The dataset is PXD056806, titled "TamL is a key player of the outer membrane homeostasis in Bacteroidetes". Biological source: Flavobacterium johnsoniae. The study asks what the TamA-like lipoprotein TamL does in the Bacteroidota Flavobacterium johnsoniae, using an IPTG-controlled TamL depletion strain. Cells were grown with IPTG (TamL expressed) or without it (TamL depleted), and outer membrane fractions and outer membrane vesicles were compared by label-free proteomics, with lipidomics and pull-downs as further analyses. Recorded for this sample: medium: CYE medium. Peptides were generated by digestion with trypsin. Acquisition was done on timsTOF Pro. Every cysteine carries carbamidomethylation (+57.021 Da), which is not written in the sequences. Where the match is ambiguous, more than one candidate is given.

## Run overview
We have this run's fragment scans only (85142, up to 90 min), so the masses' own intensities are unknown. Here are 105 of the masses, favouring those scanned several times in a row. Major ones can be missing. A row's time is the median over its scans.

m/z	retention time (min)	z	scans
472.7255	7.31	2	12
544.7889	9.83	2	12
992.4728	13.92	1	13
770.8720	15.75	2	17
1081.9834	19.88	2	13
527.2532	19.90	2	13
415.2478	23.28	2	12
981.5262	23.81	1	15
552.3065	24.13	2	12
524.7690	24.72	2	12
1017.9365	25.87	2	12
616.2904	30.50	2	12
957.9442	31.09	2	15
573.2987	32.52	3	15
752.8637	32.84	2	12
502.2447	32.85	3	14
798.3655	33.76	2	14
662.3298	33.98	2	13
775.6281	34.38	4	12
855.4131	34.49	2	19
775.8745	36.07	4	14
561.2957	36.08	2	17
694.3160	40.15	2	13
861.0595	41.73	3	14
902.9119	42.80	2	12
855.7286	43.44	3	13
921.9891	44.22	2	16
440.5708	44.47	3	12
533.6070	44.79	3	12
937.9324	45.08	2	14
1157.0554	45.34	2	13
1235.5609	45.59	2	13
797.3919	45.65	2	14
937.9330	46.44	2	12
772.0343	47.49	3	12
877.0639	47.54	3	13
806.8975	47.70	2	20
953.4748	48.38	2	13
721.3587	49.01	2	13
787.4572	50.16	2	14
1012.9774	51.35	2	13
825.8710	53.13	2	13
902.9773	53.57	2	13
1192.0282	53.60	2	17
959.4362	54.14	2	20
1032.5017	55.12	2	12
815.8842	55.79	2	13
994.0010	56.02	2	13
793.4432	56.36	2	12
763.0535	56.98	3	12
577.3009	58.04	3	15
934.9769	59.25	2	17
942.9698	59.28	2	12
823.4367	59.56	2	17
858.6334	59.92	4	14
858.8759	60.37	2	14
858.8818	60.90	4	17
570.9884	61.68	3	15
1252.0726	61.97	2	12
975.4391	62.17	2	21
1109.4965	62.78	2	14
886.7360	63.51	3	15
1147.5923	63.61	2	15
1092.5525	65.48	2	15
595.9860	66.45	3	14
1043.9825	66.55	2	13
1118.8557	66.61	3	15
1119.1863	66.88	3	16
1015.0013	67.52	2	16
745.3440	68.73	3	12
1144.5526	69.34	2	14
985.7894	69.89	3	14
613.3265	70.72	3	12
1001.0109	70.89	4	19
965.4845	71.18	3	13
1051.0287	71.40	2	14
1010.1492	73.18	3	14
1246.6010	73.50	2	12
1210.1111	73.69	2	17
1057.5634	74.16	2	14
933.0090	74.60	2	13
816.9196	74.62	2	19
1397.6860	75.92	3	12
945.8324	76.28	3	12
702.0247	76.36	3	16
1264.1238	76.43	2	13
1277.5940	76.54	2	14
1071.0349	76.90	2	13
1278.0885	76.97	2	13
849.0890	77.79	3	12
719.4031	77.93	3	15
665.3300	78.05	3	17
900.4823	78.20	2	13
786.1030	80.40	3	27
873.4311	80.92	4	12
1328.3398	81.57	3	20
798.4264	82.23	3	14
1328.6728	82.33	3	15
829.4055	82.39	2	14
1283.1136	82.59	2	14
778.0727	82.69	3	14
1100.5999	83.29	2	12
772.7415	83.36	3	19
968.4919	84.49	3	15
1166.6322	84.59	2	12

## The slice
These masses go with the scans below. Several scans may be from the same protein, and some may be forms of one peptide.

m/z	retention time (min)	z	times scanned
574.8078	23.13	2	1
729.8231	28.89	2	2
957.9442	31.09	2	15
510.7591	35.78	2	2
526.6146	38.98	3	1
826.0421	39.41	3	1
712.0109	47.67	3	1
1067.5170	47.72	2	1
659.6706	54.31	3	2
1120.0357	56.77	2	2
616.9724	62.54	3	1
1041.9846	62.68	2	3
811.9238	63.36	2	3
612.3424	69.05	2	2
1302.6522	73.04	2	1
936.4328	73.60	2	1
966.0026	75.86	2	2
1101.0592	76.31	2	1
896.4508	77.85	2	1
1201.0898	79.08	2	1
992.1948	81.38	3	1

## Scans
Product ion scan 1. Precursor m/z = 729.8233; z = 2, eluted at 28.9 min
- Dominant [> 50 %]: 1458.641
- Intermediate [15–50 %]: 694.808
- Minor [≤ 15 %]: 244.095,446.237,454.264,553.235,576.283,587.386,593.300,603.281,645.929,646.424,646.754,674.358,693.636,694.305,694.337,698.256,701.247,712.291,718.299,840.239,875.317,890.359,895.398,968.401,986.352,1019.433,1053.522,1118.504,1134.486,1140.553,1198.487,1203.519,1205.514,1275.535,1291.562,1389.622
Annotation: 1203.519 y10 | 694.305 y12(2+) +PS | 603.281 b6 | 718.299 b7 +D | 1198.487 b11 | 968.401 y8-NH3 | 1458.641 p | 694.808 y12(2+) isotope
Best hit: APSAFEDTYSENK 90%

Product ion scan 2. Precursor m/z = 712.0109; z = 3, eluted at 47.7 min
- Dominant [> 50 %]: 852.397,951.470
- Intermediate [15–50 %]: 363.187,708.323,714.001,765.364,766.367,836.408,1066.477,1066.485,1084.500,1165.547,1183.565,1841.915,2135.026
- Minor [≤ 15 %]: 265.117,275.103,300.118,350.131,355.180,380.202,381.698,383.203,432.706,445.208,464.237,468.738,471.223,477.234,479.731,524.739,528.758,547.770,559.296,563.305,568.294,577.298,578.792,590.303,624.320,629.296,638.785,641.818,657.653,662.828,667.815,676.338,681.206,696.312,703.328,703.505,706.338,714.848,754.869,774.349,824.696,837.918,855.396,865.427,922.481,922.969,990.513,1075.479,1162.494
Annotation: 363.187 y3 +SEK | 464.237 y4 +T | 563.305 y5 +V | 765.364 y7 +SD | 852.397 y8 +S | 951.470 y9 +V | 754.869 y14(2+) | 836.408 y15(2+) +Y | 1841.915 y17 +GL | 350.131 b3 +EYG | 1084.500 b9 | 1183.565 b10 +V | 641.818 b11(2+) +V | 275.103 b2-H2O | 445.208 b4-H2O | 1066.485 b9-H2O | 1165.547 b10-H2O | 676.338 b12-H2O(2+) | 265.117 a2 | 706.338 p-NH3(3+)
Best hit: EYGLYKDSQVVSSDVTSEK 99%

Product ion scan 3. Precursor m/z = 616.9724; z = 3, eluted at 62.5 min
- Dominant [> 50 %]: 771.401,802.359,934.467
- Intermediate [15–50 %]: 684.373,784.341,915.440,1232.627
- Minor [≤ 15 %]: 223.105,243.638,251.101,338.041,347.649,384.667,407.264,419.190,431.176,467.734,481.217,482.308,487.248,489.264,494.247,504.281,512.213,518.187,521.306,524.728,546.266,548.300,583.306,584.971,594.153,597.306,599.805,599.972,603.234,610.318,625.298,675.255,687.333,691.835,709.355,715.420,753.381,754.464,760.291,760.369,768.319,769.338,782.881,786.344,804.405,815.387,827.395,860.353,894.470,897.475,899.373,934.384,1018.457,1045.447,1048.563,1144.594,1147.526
Annotation: 407.264 y3 +FLK | 521.306 y4 +N | 684.373 y5 +Y | 771.401 y6 +S | 934.467 y7 +Y | 467.734 y7(2+) | 487.248 b4 | 687.333 b6 +EA | 802.359 b7 +D | 915.440 b8 +L | 504.281 y4-NH3 | 753.381 y6-H2O | 784.341 b7-H2O | 1147.526 b10-H2O | 786.344 b13-H2O(2+) | 223.105 internal YS-CO | 251.101 internal YS | 431.176 internal ETEA | 512.213 internal SYNF
Best hit: KQETEADLYSYNFLK 99%

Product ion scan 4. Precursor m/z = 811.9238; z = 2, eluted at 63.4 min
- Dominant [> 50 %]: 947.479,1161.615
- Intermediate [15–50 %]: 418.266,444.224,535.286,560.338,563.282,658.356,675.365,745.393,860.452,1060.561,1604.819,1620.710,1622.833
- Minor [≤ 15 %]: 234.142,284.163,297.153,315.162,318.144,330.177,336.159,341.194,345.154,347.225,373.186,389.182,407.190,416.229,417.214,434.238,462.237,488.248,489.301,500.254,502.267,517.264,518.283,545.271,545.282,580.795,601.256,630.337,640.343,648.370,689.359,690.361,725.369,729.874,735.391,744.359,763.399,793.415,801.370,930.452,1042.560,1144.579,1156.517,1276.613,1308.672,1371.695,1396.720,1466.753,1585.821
Annotation: 234.142 y2 +SK | 347.225 y3 +L | 418.266 y4 +A | 489.301 y5 +A | 560.338 y6 +A | 675.365 y7 +D | 860.452 y9 +NA | 947.479 y10 +S | 1060.561 y11 +L | 1161.615 y12 +T | 1308.672 y13 +F | 1466.753 y15 +AS | 315.162 b4 | 462.237 b5 +F | 563.282 b6 +T | 763.399 b8 +LS | 1276.613 b14 | 1042.560 y11-H2O | 1144.579 y12-NH3 | 689.359 y14-H2O(2+) | 725.369 y15-NH3(2+) | 297.153 b4-H2O | 444.224 b5-H2O | 545.271 b6-H2O | 658.356 b7-H2O | 745.393 b8-H2O | 930.452 b10-H2O | 1371.695 b15-H2O | 434.238 a5 | 535.286 a6 | 1622.833 p | 407.190 internal ASFT
Best hit: GVASFTLSNADAAALSK 99%

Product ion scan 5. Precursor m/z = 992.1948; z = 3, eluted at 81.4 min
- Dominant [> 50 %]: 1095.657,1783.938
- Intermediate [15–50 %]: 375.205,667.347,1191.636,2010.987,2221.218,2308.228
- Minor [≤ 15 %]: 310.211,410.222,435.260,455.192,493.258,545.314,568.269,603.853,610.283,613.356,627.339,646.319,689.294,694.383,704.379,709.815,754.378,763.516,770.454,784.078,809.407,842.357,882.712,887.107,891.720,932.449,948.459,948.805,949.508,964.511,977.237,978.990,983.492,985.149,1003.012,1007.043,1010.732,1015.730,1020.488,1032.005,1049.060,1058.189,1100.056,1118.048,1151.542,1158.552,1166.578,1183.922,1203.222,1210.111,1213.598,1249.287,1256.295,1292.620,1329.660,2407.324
Annotation: 375.205 y3 +PMK | 545.314 y5 +VA | 1095.657 y10 | 694.383 y12(2+) +YE | 1783.938 y16 | 2221.218 y21 | 2308.228 y22 +S | 2407.324 y23 +V | 568.269 b4 | 667.347 b5 +V | 754.378 b6 +S | 964.511 b8 +PI | 1191.636 b11 +GGI | 603.853 y11-H2O(2+) | 310.211 internal PIV | 455.192 internal YQY
Best hit: IYQYVSPIGGIPQGNYEPIVQLVAPMK 90%

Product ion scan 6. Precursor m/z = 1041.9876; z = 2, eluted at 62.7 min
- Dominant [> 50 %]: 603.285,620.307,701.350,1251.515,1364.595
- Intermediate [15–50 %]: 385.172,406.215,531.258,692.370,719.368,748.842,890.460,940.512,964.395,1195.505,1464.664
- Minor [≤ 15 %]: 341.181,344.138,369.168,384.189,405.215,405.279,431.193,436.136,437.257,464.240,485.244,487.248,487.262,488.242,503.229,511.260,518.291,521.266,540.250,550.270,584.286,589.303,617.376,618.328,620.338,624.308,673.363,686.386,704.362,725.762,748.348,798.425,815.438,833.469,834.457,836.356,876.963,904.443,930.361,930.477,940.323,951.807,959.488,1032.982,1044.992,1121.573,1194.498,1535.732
Annotation: 487.248 y5 | 964.395 y9 | 1194.498 y11 +TE | 1251.515 y12 +G | 1364.595 y13 +L | 620.307 b6 | 719.368 b7 +V | 384.189 b4-H2O | 385.172 b4-NH3 | 531.258 b5-H2O | 603.285 b6-NH3 | 701.350 b7-H2O | 815.438 b8-NH3 | 1032.982 p-H2O(2+) | 405.215 internal VSFA | 1195.505 y11 isotope
Best hit: TNVSFAVLGTEESCTGDPAK 90%

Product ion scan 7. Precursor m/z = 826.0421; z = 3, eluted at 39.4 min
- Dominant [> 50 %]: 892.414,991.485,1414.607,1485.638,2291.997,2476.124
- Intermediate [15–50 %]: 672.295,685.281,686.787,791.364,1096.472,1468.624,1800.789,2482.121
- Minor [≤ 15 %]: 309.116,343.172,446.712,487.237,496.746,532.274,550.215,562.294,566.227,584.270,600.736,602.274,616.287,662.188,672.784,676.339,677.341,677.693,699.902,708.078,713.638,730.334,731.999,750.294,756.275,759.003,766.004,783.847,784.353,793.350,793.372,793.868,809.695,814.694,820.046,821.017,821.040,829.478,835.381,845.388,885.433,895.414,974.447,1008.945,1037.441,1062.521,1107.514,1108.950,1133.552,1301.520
Annotation: 562.294 y5 | 676.339 y6 +N | 791.364 y7 +D | 892.414 y8 +T | 446.712 y8(2+) | 991.485 y9 +V | 1062.521 y10 +A | 1133.552 y11 +A | 2291.997 y21 | 672.295 b12(2+) | 1414.607 b13 +A | 1485.638 b14 +A | 1800.789 b17 +VTD | 343.172 y3-NH3 | 974.447 y9-NH3 | 487.237 y9-H2O(2+) | 1468.624 b14-NH3 | 783.847 b15-H2O(2+) | 784.353 b15-NH3(2+) | 820.046 p-H2O(3+) | 2476.124 p
Best hit: AITDDQMHGPYNAAVTDNTTNAR 55%; alternatively AVTDEQMHGPYNAAVTDNTTNAR 35%
Different peptides fit this precursor.

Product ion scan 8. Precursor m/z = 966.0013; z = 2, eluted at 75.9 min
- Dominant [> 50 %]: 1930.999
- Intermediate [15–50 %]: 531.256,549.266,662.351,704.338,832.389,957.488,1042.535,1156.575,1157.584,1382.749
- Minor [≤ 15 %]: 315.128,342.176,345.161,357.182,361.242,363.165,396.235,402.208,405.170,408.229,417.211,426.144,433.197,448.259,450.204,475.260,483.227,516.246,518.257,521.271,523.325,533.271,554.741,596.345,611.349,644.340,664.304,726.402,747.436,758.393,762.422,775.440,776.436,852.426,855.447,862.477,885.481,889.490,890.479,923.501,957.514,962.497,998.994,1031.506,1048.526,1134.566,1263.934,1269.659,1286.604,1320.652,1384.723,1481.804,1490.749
Annotation: 518.257 y4 | 704.338 y5 +W | 832.389 y6 +Q | 1042.535 y8 +PL | 1156.575 y9 +N | 1269.659 y10 +L | 1382.749 y11 +I | 1481.804 y12 +V | 363.165 b3 +FSQ | 450.204 b4 +S | 549.266 b5 +V | 662.351 b6 +I | 775.440 b7 +L | 889.490 b8 +N | 345.161 b3-H2O | 531.256 b5-H2O | 644.340 b6-H2O | 758.393 b7-NH3 | 521.271 a5 | 747.436 a7 | 957.488 p-NH3(2+) | 1930.999 p | 1157.584 y9 isotope
Best hit: FSQSVILNPLQWQNEK 99%
Looks chimeric with: VNQVGLSVSGGFDYFITK (2+, m/z 966.00): 342.176 b3 | 361.242 y3 | 611.349 b6 | 1320.652 y12 | 1490.749 y14

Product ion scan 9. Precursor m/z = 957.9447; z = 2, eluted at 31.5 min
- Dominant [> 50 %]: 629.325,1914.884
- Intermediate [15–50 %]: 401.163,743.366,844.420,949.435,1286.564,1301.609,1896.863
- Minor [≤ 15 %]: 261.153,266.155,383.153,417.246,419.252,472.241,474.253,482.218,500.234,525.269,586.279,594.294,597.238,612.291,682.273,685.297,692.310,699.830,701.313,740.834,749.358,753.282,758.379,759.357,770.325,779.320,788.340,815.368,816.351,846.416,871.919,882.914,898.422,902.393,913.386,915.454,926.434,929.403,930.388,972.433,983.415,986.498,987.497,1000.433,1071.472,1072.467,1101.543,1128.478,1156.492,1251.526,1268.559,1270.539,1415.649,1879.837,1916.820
Annotation: none made
Best hit: unknown
A peptide near this m/z would explain some peaks: DGLDVNSNNAATNPNGVNK (2+, m/z 957.45): 261.153 y2 | 417.246 y4 | 500.234 b5 | 701.313 b7 | 1000.433 b10 | 1071.472 b11 | 1286.564 b13

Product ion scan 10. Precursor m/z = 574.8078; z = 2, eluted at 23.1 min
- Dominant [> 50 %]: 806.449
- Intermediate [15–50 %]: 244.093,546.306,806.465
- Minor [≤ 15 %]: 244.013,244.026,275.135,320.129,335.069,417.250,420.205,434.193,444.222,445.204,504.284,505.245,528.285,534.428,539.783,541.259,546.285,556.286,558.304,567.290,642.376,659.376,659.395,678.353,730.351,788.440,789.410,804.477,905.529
Annotation: 417.250 y3 +NRK | 546.306 y4 +E | 659.376 y5 +L | 806.449 y6 +F | 905.529 y7 +V | 244.093 b3 +AGD | 528.285 y4-H2O | 788.440 y6-H2O | 789.410 y6-NH3
Best hit: AGDVFLENRK 99%

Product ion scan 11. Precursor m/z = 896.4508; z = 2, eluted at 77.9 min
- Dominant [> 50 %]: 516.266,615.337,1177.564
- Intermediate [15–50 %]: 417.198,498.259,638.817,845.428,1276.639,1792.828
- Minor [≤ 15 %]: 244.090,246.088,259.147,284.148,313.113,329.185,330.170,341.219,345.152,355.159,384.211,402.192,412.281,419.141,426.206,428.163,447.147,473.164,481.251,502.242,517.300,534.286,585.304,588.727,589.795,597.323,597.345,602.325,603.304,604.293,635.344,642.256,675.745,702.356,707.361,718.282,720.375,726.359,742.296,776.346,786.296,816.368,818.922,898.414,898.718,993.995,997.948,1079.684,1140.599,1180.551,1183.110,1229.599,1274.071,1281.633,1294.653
Annotation: 517.300 y5 | 1177.564 y11 | 1276.639 y12 +V | 638.817 y12(2+) | 417.198 b4 | 516.266 b5 +V | 615.337 b6 +V | 498.259 b5-H2O | 597.323 b6-H2O | 330.170 internal ESL
Best hit: SESLVVPTMAEMLAEGK 90%

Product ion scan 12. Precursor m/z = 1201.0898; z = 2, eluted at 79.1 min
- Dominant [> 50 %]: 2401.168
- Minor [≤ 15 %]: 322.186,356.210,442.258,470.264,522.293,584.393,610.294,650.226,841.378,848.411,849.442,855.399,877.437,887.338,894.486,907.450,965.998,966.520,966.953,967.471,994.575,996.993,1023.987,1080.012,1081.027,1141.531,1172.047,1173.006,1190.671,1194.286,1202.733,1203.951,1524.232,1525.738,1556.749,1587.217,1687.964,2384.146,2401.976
Annotation: 322.186 y2 +FR | 610.294 y5 +NSS | 1080.012 y19(2+) | 470.264 b4 | 877.437 b7 +PFY | 849.442 a7 | 2401.168 p
Best hit: LELNPFYSSDENVLGLNSSFR 90%

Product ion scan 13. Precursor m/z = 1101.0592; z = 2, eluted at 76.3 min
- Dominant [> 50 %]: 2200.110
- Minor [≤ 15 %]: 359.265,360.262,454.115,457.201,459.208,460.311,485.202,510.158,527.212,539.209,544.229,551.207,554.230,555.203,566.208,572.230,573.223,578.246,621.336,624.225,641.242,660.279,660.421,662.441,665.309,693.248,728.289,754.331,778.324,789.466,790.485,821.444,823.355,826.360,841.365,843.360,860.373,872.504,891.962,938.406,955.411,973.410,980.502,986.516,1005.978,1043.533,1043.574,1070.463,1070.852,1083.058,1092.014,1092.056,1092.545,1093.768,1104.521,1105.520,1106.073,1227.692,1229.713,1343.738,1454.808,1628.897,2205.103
Annotation: none made
Best hit: no peptide assigned
A peptide near this m/z would explain some peaks: DNGDGISSINPNNIESLTVLK (2+, m/z 1100.56): 359.265 y3 | 460.311 y4 | 572.230 b6 | 789.466 y7 | 1227.692 y11

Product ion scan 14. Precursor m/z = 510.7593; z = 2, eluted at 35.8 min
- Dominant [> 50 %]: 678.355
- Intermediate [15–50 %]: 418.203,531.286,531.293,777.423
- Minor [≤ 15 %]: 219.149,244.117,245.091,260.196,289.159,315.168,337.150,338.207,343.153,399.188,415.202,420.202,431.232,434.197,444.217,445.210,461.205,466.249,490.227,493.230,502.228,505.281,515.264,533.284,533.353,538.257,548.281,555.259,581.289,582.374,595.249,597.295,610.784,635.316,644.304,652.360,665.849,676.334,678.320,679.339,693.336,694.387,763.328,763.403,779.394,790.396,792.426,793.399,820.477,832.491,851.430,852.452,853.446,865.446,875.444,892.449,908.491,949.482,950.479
Relative to scan 10, the neutral mass is about 128.10 Da lighter. Moved by the same mass: scan 10's y3 to 289.159 (y2 here), y4 to 418.203 (y3 here), y5 to 531.286 (y4 here), y6 to 678.355 (y5 here), y7 to 777.423 (y6 here).
Annotation: 289.159 y2 +NR | 418.203 y3 +E | 531.286 y4 +L | 678.355 y5 +F | 777.423 y6 +V | 892.449 y7 +D | 490.227 b5
Best hit: AGDVFLENR 99%

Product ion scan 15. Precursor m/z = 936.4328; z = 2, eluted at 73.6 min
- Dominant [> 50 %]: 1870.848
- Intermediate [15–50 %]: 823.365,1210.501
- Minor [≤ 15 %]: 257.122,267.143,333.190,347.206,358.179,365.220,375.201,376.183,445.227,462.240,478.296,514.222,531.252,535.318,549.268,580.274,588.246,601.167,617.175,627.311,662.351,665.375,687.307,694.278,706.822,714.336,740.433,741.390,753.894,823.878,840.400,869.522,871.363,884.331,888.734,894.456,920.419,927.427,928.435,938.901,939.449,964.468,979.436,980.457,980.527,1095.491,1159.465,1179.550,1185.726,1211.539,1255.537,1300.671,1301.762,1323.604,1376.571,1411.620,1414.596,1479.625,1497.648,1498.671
Annotation: 365.220 y3 +AFK | 478.296 y4 +I | 535.318 y5 +G | 980.457 y9 | 1095.491 y10 +D | 1210.501 y11 +D | 1323.604 y12 +I | 1497.648 y14 +SS | 375.201 b3 +NLF | 462.240 b4 +S | 549.268 b5 +S | 662.351 b6 +I | 979.436 b9 +DDS | 358.179 b3-NH3 | 531.252 b5-H2O | 1376.571 b13-H2O | 347.206 a3 | 927.427 p-H2O(2+)
Best hit: NLFSSIDDSDNEGIAFK 99%

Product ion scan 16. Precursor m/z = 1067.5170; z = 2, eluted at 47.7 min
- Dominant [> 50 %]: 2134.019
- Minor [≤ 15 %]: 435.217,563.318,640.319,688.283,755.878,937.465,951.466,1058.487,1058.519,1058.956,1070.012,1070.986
Annotation: 951.466 y9 | 1058.519 p-H2O(2+) | 2134.019 p
Best hit: EYGLYKDSQVVSSDVTSEK 60%

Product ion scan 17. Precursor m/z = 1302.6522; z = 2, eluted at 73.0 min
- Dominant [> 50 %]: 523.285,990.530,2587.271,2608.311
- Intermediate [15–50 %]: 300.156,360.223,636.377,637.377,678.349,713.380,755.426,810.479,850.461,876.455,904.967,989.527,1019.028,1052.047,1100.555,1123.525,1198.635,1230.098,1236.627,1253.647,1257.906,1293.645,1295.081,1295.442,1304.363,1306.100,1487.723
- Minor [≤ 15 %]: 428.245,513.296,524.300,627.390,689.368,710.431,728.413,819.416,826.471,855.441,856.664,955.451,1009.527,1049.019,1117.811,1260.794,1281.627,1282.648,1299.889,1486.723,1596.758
Annotation: 360.223 y3 +NVK | 523.285 y4 +Y | 636.377 y5 +L | 850.461 y7 +DV | 1236.627 y11 | 1486.723 y13 +YS | 755.426 b7 | 826.471 b8 +A | 989.527 b9 +Y | 1281.627 b11 +EY | 1596.758 b14 +SNN | 990.530 y9-H2O | 1100.555 b10-H2O | 1293.645 p-H2O(2+) | 300.156 internal VEA
Best hit: ILVNSVEAYEYSNNSADVLYNVK 99%

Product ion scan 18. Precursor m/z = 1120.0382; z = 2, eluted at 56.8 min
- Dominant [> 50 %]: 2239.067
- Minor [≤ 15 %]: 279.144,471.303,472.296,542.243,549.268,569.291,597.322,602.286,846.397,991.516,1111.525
Annotation: 471.303 y4 | 549.268 b5 | 602.286 b6-H2O | 1111.525 p-NH3(2+) | 2239.067 p
Best hit: TNVSFAVLGTEESCTGDPAKR 60%

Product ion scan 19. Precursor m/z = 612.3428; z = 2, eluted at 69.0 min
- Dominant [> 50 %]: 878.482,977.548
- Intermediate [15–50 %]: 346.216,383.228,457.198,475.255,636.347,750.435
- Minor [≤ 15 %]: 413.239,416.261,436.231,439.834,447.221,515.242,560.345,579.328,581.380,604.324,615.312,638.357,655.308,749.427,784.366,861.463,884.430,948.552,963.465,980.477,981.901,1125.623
Annotation: 416.261 y3 +LQR | 579.328 y4 +Y | 636.347 y5 +G | 749.427 y6 +L | 878.482 y7 +E | 977.548 y8 +V | 346.216 b3 +VFV | 475.255 b4 +E | 861.463 y7-NH3
Best hit: VFVELGYLQR 99%

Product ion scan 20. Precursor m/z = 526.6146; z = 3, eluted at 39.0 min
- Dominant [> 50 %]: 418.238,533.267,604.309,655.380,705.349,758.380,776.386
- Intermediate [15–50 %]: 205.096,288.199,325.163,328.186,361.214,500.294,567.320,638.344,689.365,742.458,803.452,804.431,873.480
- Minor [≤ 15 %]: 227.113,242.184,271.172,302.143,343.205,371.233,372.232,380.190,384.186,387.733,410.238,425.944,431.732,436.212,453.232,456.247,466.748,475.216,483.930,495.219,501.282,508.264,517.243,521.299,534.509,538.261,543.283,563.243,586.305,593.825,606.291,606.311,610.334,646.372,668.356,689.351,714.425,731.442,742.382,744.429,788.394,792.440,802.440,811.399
Annotation: 361.214 y3 +SVR | 418.238 y4 +G | 533.267 y5 +D | 604.309 y6 +A | 705.349 y7 +T | 776.386 y8 +A | 242.184 b2 +LK | 371.233 b3 +E | 655.380 b6 +VNA | 802.440 b7 +F | 873.480 b8 +A | 343.205 y3-H2O | 758.380 y8-H2O | 380.190 y8-NH3(2+) | 453.232 y9-H2O(2+) | 567.320 b5-NH3 | 638.344 b6-NH3
Best hit: LKEVNAFATADGSVR 99%

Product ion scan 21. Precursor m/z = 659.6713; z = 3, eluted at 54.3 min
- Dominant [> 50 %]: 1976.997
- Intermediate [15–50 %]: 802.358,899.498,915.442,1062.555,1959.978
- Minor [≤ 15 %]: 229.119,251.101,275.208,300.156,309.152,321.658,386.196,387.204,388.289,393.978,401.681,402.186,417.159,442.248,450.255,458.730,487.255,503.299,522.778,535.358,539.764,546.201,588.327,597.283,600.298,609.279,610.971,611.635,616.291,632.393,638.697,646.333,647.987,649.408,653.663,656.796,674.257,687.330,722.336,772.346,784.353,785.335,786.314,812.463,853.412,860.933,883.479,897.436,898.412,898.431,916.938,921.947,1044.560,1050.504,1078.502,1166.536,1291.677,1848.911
Relative to scan 3, this peptide measures about 128.10 Da heavier. Recurring here: that scan's b4, b6, b7 and b8. Moved by the same mass: scan 3's y3 to 535.358 (y4 here), y4 to 649.408 (y5 here), y5 to 812.463 (y6 here), y6 to 899.498 (y7 here), y7 to 1062.555 (y8 here).
Annotation: 275.208 y2 +KK | 388.289 y3 +L | 535.358 y4 +F | 649.408 y5 +N | 812.463 y6 +Y | 899.498 y7 +S | 450.255 y7(2+) | 1062.555 y8 +Y | 588.327 y9(2+) +L | 860.933 y14(2+) | 1848.911 y15 +Q | 386.196 b3 +KQE | 487.255 b4 +T | 616.291 b5 +E | 687.330 b6 +A | 802.358 b7 +D | 401.681 b7(2+) | 915.442 b8 +L | 1078.502 b9 +Y | 539.764 b9(2+) | 1044.560 y8-H2O | 522.778 y8-H2O(2+) | 784.353 b7-H2O | 785.335 b7-NH3 | 897.436 b8-H2O | 898.412 b8-NH3 | 1050.504 a9 | 653.663 p-H2O(3+) | 1976.997 p | 229.119 internal DL | 251.101 internal YS | 300.156 internal ADL | 417.159 internal TEAD | 503.299 internal NFLK
Best hit: KQETEADLYSYNFLKK 99%

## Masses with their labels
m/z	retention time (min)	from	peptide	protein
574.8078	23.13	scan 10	AGDVFLENRK	Uncharacterized protein (A5FMK1)
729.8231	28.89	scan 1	APSAFEDTYSENK	Uncharacterized protein (A5FMK1)
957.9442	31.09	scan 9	unlabelled	-
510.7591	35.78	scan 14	AGDVFLENR	Uncharacterized protein (A5FMK1)
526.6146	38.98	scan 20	LKEVNAFATADGSVR	Putative metalloprotease (A0A1M5KTU8)
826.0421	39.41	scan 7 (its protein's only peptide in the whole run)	AITDDQMHGPYNAAVTDNTTNAR (uncertain)	TIGR01777 family protein (A5FNW5), if the peptide is right (rests on one peptide)
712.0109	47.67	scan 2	EYGLYKDSQVVSSDVTSEK	Uncharacterized protein (A5FMK1)
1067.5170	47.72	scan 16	EYGLYKDSQVVSSDVTSEK (uncertain)	Uncharacterized protein (A5FMK1), if the peptide is right
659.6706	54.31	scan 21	KQETEADLYSYNFLKK	Putative metalloprotease (A0A1M5KTU8)
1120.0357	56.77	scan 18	TNVSFAVLGTEESCTGDPAKR (uncertain)	CoB--CoM heterodisulfide reductase (A0A1J7BLU2), if the peptide is right
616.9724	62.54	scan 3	KQETEADLYSYNFLK	Putative metalloprotease (A0A1M5KTU8)
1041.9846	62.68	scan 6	TNVSFAVLGTEESCTGDPAK	CoB--CoM heterodisulfide reductase (A0A1J7BLU2)
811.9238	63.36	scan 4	GVASFTLSNADAAALSK	Putative metalloprotease (A0A1M5KTU8)
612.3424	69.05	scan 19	VFVELGYLQR	Uncharacterized protein (A5FMK1)
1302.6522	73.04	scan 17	ILVNSVEAYEYSNNSADVLYNVK	Uncharacterized protein (A5FMK1)
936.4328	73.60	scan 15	NLFSSIDDSDNEGIAFK	Uncharacterized protein (A5FMK1)
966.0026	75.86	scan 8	FSQSVILNPLQWQNEK	Uncharacterized protein (A5FMK1)
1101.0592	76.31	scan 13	unlabelled	-
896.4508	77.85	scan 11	SESLVVPTMAEMLAEGK	CoB--CoM heterodisulfide reductase (A0A1J7BLU2)
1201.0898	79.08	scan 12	LELNPFYSSDENVLGLNSSFR	Uncharacterized protein (A5FMK1)
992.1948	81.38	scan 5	IYQYVSPIGGIPQGNYEPIVQLVAPMK	Uncharacterized protein (A5FMK1)

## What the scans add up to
- Scans 1, 2, 5, 8, 10, 12, 14, 15, 17 and 19: 10 peptides of Uncharacterized protein (Fjoh_0539, A5FMK1). These scans cover residues 101-119, 214-223, 403-415, 421-443, 465-491, 521-537, 718-727, 872-887 and 915-935 of its 1143 residues. Scan 16 may belong here too.
- Scans 3, 4, 20 and 21: 4 peptides of Putative metalloprotease (SAMN05444388_103210, A0A1M5KTU8). These scans cover residues 37-53, 98-112 and 189-204 of its 290 residues.
- Scans 6 and 11: 2 peptides of CoB--CoM heterodisulfide reductase (BKM63_22095, A0A1J7BLU2). These scans cover residues 2-18 and 50-69 of its 263 residues. Scan 18 may belong here too.